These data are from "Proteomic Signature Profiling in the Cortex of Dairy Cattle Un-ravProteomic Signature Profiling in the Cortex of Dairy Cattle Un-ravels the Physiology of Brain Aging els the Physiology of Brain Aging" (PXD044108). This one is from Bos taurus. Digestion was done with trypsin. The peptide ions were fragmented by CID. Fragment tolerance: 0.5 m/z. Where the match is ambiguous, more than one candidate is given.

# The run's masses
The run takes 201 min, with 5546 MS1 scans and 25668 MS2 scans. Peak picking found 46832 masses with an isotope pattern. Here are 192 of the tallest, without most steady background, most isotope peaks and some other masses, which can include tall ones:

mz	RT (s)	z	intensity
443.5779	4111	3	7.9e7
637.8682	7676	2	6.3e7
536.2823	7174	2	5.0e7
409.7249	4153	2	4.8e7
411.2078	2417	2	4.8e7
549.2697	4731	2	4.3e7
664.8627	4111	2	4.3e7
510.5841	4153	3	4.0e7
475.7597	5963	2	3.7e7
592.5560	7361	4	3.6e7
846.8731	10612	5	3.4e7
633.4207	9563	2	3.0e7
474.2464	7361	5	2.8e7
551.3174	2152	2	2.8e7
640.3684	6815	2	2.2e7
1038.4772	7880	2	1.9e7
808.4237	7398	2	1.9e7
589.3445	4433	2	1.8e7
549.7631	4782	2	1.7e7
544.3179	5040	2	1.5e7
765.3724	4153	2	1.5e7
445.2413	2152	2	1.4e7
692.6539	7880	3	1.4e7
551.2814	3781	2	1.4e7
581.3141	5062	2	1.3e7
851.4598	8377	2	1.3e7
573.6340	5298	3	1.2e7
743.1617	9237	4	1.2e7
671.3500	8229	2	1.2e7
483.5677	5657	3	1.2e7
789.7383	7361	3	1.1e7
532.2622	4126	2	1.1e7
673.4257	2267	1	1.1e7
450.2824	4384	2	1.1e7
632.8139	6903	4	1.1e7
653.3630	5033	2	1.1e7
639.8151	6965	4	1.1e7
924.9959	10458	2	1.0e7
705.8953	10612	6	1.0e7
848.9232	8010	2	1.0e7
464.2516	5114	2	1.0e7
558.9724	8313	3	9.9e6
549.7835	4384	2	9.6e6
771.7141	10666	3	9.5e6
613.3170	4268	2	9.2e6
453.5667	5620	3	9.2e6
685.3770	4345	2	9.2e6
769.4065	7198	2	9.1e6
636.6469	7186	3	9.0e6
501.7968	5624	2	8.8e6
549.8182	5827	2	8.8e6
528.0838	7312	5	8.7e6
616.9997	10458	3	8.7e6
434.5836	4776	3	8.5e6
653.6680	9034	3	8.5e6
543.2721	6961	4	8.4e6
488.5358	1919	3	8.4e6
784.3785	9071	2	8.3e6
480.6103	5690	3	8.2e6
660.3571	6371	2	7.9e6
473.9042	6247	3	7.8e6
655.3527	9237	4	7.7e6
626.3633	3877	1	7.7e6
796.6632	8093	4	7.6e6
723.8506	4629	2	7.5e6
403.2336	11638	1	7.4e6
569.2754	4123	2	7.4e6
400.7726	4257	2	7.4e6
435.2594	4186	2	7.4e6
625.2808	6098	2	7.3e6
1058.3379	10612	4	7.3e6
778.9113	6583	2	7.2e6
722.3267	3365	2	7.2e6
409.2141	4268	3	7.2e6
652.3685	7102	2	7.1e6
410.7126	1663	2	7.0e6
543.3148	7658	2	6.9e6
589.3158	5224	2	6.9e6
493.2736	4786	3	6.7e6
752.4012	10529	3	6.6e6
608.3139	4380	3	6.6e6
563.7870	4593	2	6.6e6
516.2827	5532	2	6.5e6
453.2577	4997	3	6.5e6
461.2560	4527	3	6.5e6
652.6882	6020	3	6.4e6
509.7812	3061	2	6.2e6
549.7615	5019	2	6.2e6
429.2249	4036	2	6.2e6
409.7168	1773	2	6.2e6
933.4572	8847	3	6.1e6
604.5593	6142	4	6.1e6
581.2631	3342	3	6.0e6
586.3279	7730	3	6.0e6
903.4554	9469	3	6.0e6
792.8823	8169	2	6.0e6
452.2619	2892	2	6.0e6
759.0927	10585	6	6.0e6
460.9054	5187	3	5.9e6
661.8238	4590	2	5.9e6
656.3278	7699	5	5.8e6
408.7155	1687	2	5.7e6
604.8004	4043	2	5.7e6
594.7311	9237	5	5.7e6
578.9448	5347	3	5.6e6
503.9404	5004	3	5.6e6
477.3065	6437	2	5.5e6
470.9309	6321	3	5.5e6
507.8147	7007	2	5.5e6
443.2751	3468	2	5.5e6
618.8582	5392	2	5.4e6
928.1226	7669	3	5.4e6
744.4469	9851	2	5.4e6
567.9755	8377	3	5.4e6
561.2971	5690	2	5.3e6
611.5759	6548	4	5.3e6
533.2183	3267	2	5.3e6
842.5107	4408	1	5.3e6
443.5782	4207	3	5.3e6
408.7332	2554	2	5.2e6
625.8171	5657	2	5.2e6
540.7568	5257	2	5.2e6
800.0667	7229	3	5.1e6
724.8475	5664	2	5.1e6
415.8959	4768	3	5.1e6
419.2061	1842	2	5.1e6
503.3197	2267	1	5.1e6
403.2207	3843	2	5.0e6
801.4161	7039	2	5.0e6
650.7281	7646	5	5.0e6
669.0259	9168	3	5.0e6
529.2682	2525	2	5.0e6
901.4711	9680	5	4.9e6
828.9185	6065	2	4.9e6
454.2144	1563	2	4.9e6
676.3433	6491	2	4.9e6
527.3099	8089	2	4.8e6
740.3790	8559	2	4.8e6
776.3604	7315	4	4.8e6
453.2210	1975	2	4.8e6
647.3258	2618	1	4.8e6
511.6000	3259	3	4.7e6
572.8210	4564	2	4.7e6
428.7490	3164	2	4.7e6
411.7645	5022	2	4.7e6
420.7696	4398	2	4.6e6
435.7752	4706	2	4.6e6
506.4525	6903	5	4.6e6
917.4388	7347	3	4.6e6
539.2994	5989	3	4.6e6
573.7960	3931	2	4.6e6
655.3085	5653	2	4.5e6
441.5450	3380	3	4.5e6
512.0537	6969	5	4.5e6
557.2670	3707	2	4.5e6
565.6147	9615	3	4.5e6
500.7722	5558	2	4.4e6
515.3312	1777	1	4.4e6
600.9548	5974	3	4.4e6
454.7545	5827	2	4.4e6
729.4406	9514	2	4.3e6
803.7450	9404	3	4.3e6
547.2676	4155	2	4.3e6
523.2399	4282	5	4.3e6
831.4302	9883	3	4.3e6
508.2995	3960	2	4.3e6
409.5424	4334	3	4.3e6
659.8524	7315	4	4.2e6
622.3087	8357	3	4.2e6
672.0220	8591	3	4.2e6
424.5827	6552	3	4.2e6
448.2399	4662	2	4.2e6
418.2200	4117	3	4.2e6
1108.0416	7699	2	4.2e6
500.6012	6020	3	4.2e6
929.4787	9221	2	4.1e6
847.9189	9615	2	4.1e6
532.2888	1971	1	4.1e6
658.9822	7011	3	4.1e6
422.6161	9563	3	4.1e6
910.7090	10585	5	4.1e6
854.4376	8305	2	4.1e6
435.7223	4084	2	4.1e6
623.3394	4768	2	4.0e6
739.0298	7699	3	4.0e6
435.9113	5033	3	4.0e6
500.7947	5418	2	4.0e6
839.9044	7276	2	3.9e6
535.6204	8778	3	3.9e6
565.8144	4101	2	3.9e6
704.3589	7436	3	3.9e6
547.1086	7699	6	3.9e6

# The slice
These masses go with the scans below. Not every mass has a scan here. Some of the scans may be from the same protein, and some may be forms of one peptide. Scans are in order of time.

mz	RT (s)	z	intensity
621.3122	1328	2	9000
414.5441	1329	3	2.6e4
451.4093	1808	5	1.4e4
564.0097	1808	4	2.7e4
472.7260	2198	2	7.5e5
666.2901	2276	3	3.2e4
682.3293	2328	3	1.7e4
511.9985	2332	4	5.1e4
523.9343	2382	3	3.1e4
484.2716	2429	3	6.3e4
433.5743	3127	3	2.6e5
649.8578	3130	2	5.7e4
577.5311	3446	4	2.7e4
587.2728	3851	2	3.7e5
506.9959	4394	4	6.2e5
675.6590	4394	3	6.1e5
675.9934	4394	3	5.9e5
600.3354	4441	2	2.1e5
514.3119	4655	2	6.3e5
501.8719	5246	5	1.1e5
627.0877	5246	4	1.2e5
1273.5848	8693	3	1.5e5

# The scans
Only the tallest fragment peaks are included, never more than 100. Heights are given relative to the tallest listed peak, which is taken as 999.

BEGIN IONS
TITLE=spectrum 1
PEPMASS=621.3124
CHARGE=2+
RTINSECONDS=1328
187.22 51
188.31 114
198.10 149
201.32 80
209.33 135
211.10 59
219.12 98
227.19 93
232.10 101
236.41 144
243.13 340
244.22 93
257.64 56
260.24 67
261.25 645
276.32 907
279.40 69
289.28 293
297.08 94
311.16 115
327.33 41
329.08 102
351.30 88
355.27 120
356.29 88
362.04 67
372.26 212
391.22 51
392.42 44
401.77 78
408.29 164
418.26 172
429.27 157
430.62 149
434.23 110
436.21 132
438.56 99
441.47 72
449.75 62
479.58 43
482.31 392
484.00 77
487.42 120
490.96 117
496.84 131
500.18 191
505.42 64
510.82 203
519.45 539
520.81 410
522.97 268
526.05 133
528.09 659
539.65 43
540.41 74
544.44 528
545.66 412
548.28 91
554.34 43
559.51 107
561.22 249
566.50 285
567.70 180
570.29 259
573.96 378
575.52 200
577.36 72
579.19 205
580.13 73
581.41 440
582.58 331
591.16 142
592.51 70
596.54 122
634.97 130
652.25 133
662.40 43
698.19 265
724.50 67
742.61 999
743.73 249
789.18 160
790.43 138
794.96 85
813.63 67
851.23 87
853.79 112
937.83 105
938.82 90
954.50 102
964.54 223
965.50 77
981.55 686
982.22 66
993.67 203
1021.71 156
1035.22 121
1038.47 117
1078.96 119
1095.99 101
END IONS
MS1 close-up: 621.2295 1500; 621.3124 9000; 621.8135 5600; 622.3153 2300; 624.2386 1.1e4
Potential peptides:
1. GEANKPTPADNK, confident, 99%
Peak labels: 261.25 y2+ +NK, 544.44 y5+ +PAD, 742.61 y7+ +PT, 187.22 b2+ +GE, 372.26 b4+ +AN, 500.18 b5+ +K, 981.55 b10+, 243.13 y2-H2O+, 429.27 y4-H2O+, 724.50 y7-H2O+, 355.27 b4-NH3+, 482.31 b5-H2O+, 964.54 b10-NH3+, 743.73 y7+ M+1, 965.50 b10-NH3+ M+1

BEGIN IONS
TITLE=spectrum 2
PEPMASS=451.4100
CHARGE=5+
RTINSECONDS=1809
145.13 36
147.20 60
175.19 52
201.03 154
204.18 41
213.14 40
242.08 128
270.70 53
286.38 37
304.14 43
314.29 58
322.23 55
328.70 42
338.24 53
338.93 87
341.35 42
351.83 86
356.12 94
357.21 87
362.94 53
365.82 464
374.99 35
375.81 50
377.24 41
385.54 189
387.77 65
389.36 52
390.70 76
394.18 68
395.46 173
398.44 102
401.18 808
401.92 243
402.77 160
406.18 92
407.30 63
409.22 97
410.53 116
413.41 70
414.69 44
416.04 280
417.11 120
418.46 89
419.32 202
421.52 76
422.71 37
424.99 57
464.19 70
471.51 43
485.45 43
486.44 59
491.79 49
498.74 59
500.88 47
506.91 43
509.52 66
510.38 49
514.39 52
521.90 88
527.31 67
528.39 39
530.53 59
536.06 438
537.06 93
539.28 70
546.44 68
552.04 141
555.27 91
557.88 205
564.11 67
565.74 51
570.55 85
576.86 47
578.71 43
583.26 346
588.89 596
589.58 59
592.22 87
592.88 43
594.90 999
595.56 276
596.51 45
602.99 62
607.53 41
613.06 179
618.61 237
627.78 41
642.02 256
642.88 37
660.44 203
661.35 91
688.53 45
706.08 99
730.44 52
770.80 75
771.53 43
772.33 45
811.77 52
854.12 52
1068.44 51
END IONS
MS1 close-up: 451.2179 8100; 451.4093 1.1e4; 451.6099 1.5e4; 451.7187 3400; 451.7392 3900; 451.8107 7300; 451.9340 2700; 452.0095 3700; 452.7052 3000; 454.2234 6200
Potential peptides:
1. GSDSEHRETAPDQKDQAPER, confident, 99%
Peak labels: 175.19 y1+ +R, 304.14 y2+ +E, 401.18 y3+ +P, 592.22 y10++, 395.46 y10+++, 627.78 y11++ +A, 145.13 b2+ +GS, 613.06 b6+, 385.54 b7++ +R, 536.06 b10++ +ETA, 642.02 b12++ +PD, 706.08 b13++ +Q, 552.04 b15+++ +KD, 594.90 b16+++ +Q, 242.08 b3-H2O+, 583.26 y5-NH3+ or y10-H2O++

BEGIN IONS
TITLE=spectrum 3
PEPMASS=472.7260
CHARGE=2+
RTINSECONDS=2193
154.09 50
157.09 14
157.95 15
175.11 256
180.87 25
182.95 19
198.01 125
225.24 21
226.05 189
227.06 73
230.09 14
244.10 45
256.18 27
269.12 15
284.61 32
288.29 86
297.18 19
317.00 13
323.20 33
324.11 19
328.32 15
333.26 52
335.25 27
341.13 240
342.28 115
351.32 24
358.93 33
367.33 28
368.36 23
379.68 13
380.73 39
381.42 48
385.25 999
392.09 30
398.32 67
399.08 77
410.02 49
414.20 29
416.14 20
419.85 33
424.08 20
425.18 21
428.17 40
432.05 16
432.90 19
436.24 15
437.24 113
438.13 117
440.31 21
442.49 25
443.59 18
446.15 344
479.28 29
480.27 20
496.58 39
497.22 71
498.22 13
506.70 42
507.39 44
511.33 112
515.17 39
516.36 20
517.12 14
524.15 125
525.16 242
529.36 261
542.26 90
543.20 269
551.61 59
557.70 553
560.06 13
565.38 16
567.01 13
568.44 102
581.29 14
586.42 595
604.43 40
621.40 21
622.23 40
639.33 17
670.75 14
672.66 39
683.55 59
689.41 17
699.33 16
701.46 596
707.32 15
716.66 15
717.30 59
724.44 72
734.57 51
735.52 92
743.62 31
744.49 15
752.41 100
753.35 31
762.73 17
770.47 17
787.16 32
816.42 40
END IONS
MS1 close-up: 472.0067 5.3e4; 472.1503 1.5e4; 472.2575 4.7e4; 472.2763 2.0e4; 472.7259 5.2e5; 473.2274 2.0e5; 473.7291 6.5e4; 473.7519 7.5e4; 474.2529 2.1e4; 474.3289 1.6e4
Potential peptides:
1. QDDGGSPIR, confident, 99%
Peak labels: 175.11 y1+ +R, 288.29 y2+ +I, 385.25 y3+ +P, 529.36 y5+ +GS, 586.42 y6+ +G, 701.46 y7+ +D, 816.42 y8+ +D, 244.10 b2+ +QD, 367.33 y3-H2O+, 511.33 y5-H2O+, 568.44 y6-H2O+, 226.05 b2-H2O+, 341.13 b3-H2O+, 399.08 b4-NH3+, 542.26 b6-H2O+, 543.20 b6-NH3+, 752.41 b8-H2O+

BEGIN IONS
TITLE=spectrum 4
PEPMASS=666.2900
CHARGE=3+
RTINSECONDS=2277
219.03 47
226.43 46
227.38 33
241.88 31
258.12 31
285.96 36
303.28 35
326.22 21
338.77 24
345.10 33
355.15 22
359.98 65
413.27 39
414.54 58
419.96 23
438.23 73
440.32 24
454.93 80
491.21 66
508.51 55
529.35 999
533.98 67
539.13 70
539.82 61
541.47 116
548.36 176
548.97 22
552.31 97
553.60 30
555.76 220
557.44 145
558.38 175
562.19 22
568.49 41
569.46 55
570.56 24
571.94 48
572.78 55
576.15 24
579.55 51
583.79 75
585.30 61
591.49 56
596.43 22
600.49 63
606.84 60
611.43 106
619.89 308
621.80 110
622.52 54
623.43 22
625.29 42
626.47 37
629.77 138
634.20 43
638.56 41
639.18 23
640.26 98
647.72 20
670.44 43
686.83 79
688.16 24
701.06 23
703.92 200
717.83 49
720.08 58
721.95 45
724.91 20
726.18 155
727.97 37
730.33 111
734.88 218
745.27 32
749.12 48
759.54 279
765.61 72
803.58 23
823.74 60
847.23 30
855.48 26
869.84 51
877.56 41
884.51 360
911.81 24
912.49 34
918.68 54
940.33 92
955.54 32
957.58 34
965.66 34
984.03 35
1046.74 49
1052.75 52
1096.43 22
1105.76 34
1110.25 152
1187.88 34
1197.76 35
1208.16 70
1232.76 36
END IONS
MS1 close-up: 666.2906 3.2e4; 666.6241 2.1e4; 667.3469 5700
Potential peptides:
1. AGDSHASEEPEQTEPEQR, confident, 99%
Peak labels: 529.35 y4+, 759.54 y6+ +TE, 557.44 y9++ +PEQ, 621.80 y10++ +E, 884.51 b9+, 555.76 b11++ +PE, 619.89 b12++ +Q, 734.88 b14++ +TE, 640.26 y5-H2O+, 548.36 y9-H2O++, 726.18 b14-H2O++

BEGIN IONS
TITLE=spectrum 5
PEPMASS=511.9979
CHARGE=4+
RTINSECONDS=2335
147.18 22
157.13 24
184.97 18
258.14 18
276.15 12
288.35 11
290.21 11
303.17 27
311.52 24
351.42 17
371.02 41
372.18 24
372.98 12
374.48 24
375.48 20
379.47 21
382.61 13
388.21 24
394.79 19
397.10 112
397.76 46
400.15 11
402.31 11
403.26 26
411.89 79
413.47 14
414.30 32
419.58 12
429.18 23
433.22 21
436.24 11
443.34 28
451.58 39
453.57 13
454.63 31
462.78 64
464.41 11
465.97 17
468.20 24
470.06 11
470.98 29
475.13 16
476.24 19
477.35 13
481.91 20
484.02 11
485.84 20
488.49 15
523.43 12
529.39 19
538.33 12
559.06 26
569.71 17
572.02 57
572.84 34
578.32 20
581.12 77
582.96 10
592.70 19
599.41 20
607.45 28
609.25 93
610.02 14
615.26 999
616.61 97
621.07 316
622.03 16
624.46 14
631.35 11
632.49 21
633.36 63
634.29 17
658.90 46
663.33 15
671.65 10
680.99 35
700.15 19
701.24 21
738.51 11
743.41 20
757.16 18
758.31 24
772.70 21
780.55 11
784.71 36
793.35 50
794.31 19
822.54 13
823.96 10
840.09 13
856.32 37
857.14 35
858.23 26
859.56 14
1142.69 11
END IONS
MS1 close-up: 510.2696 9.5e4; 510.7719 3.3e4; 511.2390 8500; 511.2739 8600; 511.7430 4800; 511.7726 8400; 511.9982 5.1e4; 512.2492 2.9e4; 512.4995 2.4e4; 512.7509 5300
Potential peptides:
1. ALEQKDEASEQDKAPEEK, confident, 99%
Peak labels: 147.18 y1+ +K, 701.24 y6+, 616.61 y11++, 680.99 y12++ +E, 621.07 y16+++, 615.26 b11++, 388.21 y3-NH3+, 157.13 a2+

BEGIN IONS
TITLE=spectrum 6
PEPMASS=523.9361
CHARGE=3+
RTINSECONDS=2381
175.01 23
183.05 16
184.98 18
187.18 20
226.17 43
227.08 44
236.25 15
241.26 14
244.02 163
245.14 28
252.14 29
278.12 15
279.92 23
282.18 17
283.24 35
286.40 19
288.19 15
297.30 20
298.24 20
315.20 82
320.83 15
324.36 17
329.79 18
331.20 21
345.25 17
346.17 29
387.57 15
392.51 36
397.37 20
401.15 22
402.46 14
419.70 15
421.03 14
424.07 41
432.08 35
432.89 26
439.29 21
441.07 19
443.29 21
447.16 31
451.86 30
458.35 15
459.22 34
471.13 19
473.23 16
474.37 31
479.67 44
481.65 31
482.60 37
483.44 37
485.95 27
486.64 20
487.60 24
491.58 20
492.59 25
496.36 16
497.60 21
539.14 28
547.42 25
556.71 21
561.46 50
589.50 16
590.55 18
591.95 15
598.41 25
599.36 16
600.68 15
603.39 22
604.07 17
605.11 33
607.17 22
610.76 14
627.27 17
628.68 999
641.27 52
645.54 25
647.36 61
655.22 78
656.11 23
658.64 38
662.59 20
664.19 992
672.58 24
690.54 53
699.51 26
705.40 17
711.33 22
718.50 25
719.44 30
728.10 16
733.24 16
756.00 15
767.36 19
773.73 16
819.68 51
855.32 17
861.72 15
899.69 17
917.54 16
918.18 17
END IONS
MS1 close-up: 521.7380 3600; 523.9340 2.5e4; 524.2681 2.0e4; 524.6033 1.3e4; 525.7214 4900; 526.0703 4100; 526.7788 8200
Potential peptides:
1. DQAPEQKDQALAQK, confident, 99%
Peak labels: 346.17 y3+ +AQK, 459.22 y4+ +L, 628.68 y11++, 664.19 y12++ +A, 244.02 b2+ +DQ, 315.20 b3+ +A

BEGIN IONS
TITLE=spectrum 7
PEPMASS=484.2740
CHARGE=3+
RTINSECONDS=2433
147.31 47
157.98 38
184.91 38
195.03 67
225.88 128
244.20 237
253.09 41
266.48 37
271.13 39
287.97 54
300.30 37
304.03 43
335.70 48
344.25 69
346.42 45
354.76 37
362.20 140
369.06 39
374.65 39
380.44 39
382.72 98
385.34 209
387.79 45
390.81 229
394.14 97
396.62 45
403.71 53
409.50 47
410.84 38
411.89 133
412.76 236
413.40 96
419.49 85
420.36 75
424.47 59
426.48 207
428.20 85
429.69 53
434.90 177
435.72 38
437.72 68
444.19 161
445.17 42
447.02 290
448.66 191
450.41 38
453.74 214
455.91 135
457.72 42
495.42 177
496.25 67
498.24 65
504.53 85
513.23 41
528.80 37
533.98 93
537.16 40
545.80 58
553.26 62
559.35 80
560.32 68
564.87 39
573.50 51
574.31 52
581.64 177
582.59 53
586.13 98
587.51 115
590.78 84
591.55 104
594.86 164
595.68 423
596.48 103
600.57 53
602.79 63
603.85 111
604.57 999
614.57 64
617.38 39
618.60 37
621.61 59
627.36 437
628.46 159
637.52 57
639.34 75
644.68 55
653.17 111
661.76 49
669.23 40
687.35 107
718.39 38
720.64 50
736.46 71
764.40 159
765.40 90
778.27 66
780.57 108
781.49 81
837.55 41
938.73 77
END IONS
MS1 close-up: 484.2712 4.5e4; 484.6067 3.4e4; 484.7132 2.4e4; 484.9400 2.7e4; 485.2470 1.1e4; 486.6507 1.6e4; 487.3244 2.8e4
Potential peptides:
1. IRDLEHKDTVPK, confident, 99%
Peak labels: 244.20 y2+ +PK, 444.19 y4+ +TV, 559.35 y5+ +D, 687.35 y6+ +K, 344.25 y6++, 412.76 y7++ +H, 533.98 y9++ +LE, 591.55 y10++ +D, 385.34 b3+ +IRD, 498.24 b4+ +L, 627.36 b5+ +E, 764.40 b6+ +H, 382.72 b6++, 504.53 b8++ +KD, 604.57 b10++ +TV, 653.17 b11++ +P, 495.42 b8-H2O++, 595.68 b10-H2O++ or b10-NH3++, 445.17 y4+ M+1, 628.46 b5+ M+1, 765.40 b6+ M+1

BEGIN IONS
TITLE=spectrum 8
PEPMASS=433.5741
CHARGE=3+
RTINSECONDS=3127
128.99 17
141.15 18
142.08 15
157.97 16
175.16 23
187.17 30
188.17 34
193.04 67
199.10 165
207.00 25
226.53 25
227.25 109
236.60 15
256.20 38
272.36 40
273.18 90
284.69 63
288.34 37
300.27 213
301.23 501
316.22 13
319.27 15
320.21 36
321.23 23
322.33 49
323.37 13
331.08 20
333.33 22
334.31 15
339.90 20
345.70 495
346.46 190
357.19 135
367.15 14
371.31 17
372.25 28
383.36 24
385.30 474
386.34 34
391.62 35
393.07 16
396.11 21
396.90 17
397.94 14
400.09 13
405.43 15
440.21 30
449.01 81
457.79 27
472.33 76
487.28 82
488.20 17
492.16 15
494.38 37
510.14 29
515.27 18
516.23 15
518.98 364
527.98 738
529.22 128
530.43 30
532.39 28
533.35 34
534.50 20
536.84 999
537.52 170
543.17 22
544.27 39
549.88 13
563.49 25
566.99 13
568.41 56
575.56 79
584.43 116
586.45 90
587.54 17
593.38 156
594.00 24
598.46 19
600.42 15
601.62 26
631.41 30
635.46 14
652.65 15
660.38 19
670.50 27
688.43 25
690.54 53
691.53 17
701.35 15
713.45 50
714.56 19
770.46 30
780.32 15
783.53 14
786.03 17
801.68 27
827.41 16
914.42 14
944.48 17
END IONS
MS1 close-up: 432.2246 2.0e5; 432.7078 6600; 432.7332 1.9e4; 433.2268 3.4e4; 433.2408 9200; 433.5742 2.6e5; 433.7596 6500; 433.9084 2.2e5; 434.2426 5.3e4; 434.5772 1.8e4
Compared with scan 3, this peptide measures about 354.26 Da heavier. The peaks in common include that scan's y1+, y2+, y3+ and y6+.
Potential peptides:
1. LIKQDDGGSPIR, confident, 99%
Peak labels: 175.16 y1+ +R, 288.34 y2+ +I, 385.30 y3+ +P, 472.33 y4+ +S, 586.45 y6+ +GG, 536.84 y10++, 593.38 y11++ +I, 227.25 b2+ +LI, 713.45 b6+, 357.19 b6++, 770.46 b7+ +G, 457.79 b9++ +GS, 568.41 y6-H2O+, 527.98 y10-H2O++, 584.43 y11-H2O++, 449.01 b9-H2O++, 199.10 a2+, 386.34 y3+ M+1, 587.54 y6+ M+1, 714.56 b6+ M+1

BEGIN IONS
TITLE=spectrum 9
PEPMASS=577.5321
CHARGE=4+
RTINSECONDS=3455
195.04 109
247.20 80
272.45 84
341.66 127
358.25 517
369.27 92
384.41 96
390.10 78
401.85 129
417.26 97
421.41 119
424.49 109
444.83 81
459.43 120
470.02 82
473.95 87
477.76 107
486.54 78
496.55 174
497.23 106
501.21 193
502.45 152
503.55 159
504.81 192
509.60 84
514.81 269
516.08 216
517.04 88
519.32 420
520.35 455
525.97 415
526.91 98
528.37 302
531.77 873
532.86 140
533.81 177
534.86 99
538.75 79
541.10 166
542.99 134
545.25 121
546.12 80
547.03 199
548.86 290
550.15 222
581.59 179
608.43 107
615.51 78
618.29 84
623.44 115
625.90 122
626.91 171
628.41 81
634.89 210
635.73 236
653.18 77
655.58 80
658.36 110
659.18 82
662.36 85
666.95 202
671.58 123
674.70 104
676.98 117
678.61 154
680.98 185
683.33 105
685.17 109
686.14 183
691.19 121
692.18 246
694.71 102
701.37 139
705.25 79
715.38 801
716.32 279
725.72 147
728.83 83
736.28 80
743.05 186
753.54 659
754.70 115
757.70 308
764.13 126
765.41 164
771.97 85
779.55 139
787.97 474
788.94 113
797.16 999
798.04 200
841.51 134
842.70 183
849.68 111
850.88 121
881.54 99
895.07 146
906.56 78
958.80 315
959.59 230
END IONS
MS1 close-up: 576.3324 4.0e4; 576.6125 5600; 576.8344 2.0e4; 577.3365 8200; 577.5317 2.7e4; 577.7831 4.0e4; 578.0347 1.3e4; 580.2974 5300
Potential peptides:
1. FLEEKDKTQEQESPVQEDK, confident, 99%
Peak labels: 618.29 y5+, 715.38 y6+ +P, 358.25 y6++, 390.10 b3+ +FLE, 753.54 b12++, 797.16 b13++ +S, 531.77 b13+++, 787.97 b13-H2O++, 519.32 y4+ or b4+, 895.07 y15++ or b15++, 716.32 y6+ M+1

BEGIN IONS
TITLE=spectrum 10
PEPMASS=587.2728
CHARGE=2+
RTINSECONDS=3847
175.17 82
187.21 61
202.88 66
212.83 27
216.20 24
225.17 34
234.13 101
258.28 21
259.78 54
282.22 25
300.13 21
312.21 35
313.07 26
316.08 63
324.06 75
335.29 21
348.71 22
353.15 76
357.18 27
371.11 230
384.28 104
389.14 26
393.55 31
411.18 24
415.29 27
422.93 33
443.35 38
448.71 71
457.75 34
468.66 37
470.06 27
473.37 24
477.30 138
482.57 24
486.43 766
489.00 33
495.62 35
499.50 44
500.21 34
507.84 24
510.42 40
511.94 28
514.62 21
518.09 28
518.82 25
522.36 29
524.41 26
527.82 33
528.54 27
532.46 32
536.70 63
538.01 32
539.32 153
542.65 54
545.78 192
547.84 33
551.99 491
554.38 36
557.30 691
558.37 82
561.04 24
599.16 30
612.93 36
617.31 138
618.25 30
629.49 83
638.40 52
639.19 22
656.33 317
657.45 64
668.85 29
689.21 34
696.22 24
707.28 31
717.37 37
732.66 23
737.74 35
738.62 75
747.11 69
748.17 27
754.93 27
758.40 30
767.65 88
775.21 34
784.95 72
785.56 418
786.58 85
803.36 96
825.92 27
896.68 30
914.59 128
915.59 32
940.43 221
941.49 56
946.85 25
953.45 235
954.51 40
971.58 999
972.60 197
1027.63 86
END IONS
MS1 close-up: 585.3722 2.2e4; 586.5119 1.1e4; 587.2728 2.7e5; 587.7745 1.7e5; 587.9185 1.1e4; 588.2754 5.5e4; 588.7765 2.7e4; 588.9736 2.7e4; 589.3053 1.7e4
Potential peptides:
1. AMGEEVWHSK, confident, 99%
Peak labels: 234.13 y2+ +SK, 557.30 y4+ +WH, 656.33 y5+ +V, 785.56 y6+ +E, 914.59 y7+ +E, 971.58 y8+ +G, 486.43 y8++, 551.99 y9++ +M, 389.14 b4+, 617.31 b6+ +EV, 803.36 b7+ +W, 940.43 b8+ +H, 216.20 y2-H2O+, 539.32 y4-H2O+, 638.40 y5-H2O+, 384.28 y6-H2O++, 953.45 y8-H2O+, 477.30 y8-H2O++, 500.21 b5-H2O+, 175.17 a2+, 371.11 b4-H2O+ or y3+, 558.37 y4+ M+1, 618.25 b6+ M+1, 657.45 y5+ M+1, 786.58 y6+ M+1, 915.59 y7+ M+1, 941.49 b8+ M+1, 972.60 y8+ M+1

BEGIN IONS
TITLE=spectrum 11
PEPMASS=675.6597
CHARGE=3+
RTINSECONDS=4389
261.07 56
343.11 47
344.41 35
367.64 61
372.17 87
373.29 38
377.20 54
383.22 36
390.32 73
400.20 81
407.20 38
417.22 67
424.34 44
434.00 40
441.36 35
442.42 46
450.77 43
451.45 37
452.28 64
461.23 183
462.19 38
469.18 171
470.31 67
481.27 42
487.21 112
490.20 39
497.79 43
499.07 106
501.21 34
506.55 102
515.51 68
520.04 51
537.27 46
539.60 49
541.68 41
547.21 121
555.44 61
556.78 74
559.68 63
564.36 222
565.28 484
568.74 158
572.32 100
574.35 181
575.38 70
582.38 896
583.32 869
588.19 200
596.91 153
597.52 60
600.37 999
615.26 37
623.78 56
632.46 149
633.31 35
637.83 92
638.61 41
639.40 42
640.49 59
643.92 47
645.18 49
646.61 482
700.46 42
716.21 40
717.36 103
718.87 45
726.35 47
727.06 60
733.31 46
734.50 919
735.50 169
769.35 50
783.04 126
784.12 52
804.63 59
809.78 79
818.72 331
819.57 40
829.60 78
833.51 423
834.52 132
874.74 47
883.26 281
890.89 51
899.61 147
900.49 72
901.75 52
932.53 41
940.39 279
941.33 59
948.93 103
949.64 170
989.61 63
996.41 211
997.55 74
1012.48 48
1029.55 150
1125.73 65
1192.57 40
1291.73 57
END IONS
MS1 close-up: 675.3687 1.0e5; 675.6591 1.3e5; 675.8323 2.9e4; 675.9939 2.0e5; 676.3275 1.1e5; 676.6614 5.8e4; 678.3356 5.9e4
Potential peptides:
1. KVDKNDEAEYVC[+57.0215]IAENK, confident, 99%
Peak labels: 390.32 y3+ +ENK, 461.23 y4+ +A, 574.35 y5+ +I, 734.50 y6+ +C[+57.0215], 833.51 y7+ +V, 996.41 y8+ +Y, 499.07 y8++, 899.61 y15++, 600.37 y15+++, 948.93 y16++ +V, 700.46 b6+, 450.77 b8++ +EA, 1029.55 b9+ +E, 1192.57 b10+ +Y, 596.91 b10++, 1291.73 b11+ +V, 646.61 b11++, 726.35 b12++ +C[+57.0215], 783.04 b13++ +I, 818.72 b14++ +A, 883.26 b15++ +E, 372.17 y3-H2O+, 717.36 y6-NH3+ or b12-H2O++, 462.19 y4+ M+1, 575.38 y5+ M+1, 735.50 y6+ M+1, 834.52 y7+ M+1, 997.55 y8+ M+1

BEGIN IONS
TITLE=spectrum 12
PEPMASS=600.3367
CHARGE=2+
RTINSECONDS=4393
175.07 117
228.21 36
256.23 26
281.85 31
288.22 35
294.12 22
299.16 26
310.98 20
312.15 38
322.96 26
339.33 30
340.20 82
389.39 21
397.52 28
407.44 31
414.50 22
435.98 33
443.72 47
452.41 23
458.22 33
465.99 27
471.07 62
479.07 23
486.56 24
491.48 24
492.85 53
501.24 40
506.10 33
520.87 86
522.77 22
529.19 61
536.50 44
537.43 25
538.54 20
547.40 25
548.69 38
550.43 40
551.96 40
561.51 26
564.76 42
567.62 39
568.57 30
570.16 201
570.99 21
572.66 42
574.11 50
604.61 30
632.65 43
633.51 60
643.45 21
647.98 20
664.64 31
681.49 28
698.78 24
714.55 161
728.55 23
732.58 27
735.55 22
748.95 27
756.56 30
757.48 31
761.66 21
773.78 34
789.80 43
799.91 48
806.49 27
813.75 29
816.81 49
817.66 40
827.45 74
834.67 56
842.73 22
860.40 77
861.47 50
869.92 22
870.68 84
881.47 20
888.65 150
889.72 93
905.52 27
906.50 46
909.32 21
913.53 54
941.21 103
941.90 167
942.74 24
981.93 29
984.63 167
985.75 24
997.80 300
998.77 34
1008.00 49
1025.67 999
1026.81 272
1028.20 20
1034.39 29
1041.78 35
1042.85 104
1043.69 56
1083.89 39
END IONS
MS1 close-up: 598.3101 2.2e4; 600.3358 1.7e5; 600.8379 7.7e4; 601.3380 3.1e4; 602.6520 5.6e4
Potential peptides:
1. [-17.0265]-QFNALAQLRR, fairly confident, 95%
Peak labels: 175.07 y1+ +R, 643.45 y5+, 827.45 y7+ +AL, 1025.67 b9+, 1026.81 b9+ M+1

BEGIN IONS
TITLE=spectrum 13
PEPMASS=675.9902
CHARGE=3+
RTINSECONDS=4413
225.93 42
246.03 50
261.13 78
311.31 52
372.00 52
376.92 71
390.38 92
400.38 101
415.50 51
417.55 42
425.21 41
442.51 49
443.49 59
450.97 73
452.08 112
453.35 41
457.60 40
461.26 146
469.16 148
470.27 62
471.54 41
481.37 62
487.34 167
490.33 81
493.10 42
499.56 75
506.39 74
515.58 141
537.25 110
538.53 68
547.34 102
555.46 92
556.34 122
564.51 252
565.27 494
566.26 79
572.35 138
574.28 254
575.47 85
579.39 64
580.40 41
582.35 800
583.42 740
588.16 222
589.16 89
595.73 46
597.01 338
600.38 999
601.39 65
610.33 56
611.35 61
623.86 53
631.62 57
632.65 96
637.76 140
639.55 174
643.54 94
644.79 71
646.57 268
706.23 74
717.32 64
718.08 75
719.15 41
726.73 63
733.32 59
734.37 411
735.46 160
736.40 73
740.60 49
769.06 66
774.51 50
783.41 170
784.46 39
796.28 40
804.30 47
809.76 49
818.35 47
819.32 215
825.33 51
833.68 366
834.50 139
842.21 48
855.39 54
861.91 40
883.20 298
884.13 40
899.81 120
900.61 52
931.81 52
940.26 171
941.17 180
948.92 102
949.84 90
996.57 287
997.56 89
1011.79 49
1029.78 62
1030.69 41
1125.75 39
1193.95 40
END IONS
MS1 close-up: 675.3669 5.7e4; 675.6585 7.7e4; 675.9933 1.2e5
Compared with scan 11, the neutral mass is about 0.99 Da heavier. Shared peaks include that scan's y3+, y4+, y5+, y6+, y7+, y8+, y15++ and y15+++.
Potential peptides:
1. KVDKN[+0.9840]DEAEYVC[+57.0215]IAENK, fairly confident, 85%
Peak labels: 261.13 y2+ +NK, 390.38 y3+ +E, 461.26 y4+ +A, 574.28 y5+ +I, 734.37 y6+ +C[+57.0215], 833.68 y7+ +V, 996.57 y8+ +Y, 899.81 y15++, 600.38 y15+++, 515.58 b9++, 597.01 b10++ +Y, 783.41 b13++ +VC[+57.0215]I, 819.32 b14++ +A, 575.47 y5+ M+1, 735.46 y6+ M+1, 834.50 y7+ M+1, 997.56 y8+ M+1

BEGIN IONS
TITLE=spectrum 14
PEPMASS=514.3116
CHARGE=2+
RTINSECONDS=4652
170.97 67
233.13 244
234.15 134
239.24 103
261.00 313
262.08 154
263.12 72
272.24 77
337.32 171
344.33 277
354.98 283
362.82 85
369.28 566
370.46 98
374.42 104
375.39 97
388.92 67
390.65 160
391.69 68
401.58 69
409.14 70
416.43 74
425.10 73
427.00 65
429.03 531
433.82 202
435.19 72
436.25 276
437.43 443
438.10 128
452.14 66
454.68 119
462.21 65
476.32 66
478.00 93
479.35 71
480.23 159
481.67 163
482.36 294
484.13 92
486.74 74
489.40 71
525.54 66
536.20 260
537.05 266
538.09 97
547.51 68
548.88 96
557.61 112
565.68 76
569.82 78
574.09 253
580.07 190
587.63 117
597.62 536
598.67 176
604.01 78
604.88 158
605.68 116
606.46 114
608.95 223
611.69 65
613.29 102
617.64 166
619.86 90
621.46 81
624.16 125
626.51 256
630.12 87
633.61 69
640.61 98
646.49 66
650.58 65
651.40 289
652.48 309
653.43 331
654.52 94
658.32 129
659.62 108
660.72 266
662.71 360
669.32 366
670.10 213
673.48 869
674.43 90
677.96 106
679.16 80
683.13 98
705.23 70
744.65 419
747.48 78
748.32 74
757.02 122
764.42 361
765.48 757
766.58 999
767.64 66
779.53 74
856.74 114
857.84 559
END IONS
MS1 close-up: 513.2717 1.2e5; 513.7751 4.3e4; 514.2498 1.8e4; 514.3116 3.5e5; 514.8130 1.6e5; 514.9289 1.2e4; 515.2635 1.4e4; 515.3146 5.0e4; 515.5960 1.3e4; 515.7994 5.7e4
Potential peptides:
1. AIVALNALDK, tentative, 40%
Peak labels: 673.48 y6+, 744.65 y7+ +A, 653.43 b7+, 766.58 b8+ +L, 337.32 b4-H2O+, 654.52 b7+ M+1, 674.43 y6+ M+1, 767.64 b8+ M+1

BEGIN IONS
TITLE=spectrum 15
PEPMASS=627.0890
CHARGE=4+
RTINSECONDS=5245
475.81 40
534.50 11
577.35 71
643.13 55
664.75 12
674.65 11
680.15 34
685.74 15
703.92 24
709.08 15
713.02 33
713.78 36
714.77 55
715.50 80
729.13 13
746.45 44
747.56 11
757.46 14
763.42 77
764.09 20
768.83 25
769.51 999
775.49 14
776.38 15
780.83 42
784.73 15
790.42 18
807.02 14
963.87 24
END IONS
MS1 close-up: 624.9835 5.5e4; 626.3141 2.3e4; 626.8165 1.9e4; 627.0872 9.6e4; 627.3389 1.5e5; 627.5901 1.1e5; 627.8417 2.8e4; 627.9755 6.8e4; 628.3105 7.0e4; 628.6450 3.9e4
Potential peptides:
1. SLYSEPFKEPPKVEKPSLQSSK, fairly confident, 90%
Peak labels: 746.45 y7+, 713.02 y13++, 475.81 y13+++, 714.77 y19+++, 769.51 y20+++ +Y, 703.92 y13-H2O++, 747.56 y7+ M+1

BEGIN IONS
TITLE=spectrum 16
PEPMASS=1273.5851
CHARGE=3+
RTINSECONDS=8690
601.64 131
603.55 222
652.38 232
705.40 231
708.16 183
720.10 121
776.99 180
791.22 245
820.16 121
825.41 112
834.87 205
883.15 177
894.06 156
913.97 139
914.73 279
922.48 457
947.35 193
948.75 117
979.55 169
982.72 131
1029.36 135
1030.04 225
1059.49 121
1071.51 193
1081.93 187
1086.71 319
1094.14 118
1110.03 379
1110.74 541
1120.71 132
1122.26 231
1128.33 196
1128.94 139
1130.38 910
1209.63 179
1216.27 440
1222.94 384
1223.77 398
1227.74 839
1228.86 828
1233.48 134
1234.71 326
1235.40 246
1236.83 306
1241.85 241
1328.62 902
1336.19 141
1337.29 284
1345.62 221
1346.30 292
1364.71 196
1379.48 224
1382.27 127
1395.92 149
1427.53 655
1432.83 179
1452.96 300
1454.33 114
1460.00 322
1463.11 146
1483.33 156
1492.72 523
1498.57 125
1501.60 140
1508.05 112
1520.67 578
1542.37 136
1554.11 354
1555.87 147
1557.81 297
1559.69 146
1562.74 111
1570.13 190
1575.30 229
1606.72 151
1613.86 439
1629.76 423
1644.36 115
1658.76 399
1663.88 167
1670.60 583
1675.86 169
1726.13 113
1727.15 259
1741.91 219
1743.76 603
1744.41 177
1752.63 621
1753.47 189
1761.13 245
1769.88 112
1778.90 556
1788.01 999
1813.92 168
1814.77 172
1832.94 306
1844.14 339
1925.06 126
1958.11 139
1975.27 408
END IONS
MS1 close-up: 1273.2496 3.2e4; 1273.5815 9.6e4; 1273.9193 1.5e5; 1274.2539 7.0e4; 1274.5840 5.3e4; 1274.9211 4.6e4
Potential peptides:
1. SIQYTDAGEYVC[+57.0215]TASNTIGQDSQSMYLEVQYAPK with an M+1 precursor, fairly confident, 90%
Peak labels: 705.40 y6+, 1110.74 y9+ +YLE, 1241.85 y10+ +M, 1328.62 y11+ +S, 1658.76 y14+ +DSQ, 894.06 y15++ +Q, 1844.14 y16+ +G, 1086.71 y19++ +NTI, 1130.38 y20++ +S, 1216.27 y22++ +TA, 1427.53 y25++ +YVC[+57.0215], 1520.67 y27++ +GE, 1555.87 y28++ +A, 1663.88 y30++ +TD, 1227.74 b11+, 1559.69 b14+ +C[+57.0215]TA, 1492.72 b27++, 1606.72 b29++ +EV, 1752.63 b31++ +QY, 1788.01 b32++ +A, 1769.88 y15-NH3+, 1209.63 b11-H2O+, 1236.83 b23-H2O++, 1778.90 b32-H2O++, 922.48 b17-H2O++ or y16++, 1345.62 y24++ or b25-H2O++

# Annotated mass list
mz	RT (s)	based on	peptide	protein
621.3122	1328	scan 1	GEANKPTPADNK	MAP6
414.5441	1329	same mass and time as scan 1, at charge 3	GEANKPTPADNK	MAP6
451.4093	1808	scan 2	GSDSEHRETAPDQKDQAPER	MAP1A
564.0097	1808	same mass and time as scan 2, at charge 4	GSDSEHRETAPDQKDQAPER	MAP1A
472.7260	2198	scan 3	QDDGGSPIR	NCAM1
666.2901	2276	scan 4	AGDSHASEEPEQTEPEQR	MAP1A
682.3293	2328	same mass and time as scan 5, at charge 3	ALEQKDEASEQDKAPEEK	MAP1A
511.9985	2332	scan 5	ALEQKDEASEQDKAPEEK	MAP1A
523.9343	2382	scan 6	DQAPEQKDQALAQK	MAP1A
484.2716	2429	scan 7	IRDLEHKDTVPK	MAP1A
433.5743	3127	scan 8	LIKQDDGGSPIR	NCAM1
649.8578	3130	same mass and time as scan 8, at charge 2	LIKQDDGGSPIR	NCAM1
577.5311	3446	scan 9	FLEEKDKTQEQESPVQEDK	MAP1A
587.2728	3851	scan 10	AMGEEVWHSK	NCAM1
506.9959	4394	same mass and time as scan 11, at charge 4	KVDKNDEAEYVC[+57.0215]IAENK	NCAM1
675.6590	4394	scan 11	KVDKNDEAEYVC[+57.0215]IAENK	NCAM1
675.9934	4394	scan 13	KVDKN[+0.9840]DEAEYVC[+57.0215]IAENK	NCAM1
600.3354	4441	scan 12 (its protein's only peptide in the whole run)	[-17.0265]-QFNALAQLRR	LRRC49 (rests on one peptide)
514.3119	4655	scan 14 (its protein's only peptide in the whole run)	AIVALNALDK (only a guess)	DNAH14, if the peptide is right (rests on one peptide)
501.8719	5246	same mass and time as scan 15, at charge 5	SLYSEPFKEPPKVEKPSLQSSK	MAP6
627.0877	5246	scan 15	SLYSEPFKEPPKVEKPSLQSSK	MAP6
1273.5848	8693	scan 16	SIQYTDAGEYVC[+57.0215]TASNTIGQDSQSMYLEVQYAPK with an M+1 precursor	NCAM1

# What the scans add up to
- Scans 1 and 15: 2 peptides of Microtubule associated protein 6 (MAP6, E1B919). These scans cover residues 502-513 and 522-543 of its 912 residues.
- Scans 2, 4, 5, 6, 7 and 9: 6 peptides of Microtubule associated protein 1A (MAP1A, A0A3Q1M9Z4). These scans cover residues 1646-1665, 1814-1825, 1835-1852, 1858-1871, 1895-1913 and 2258-2275 of its 3122 residues.
- Scans 3, 8, 10, 11, 13 and 16: 5 peptides of Neural cell adhesion molecule 1 (NCAM1, P31836). These scans cover residues 275-291, 383-416, 548-557 and 630-641 of its 853 residues.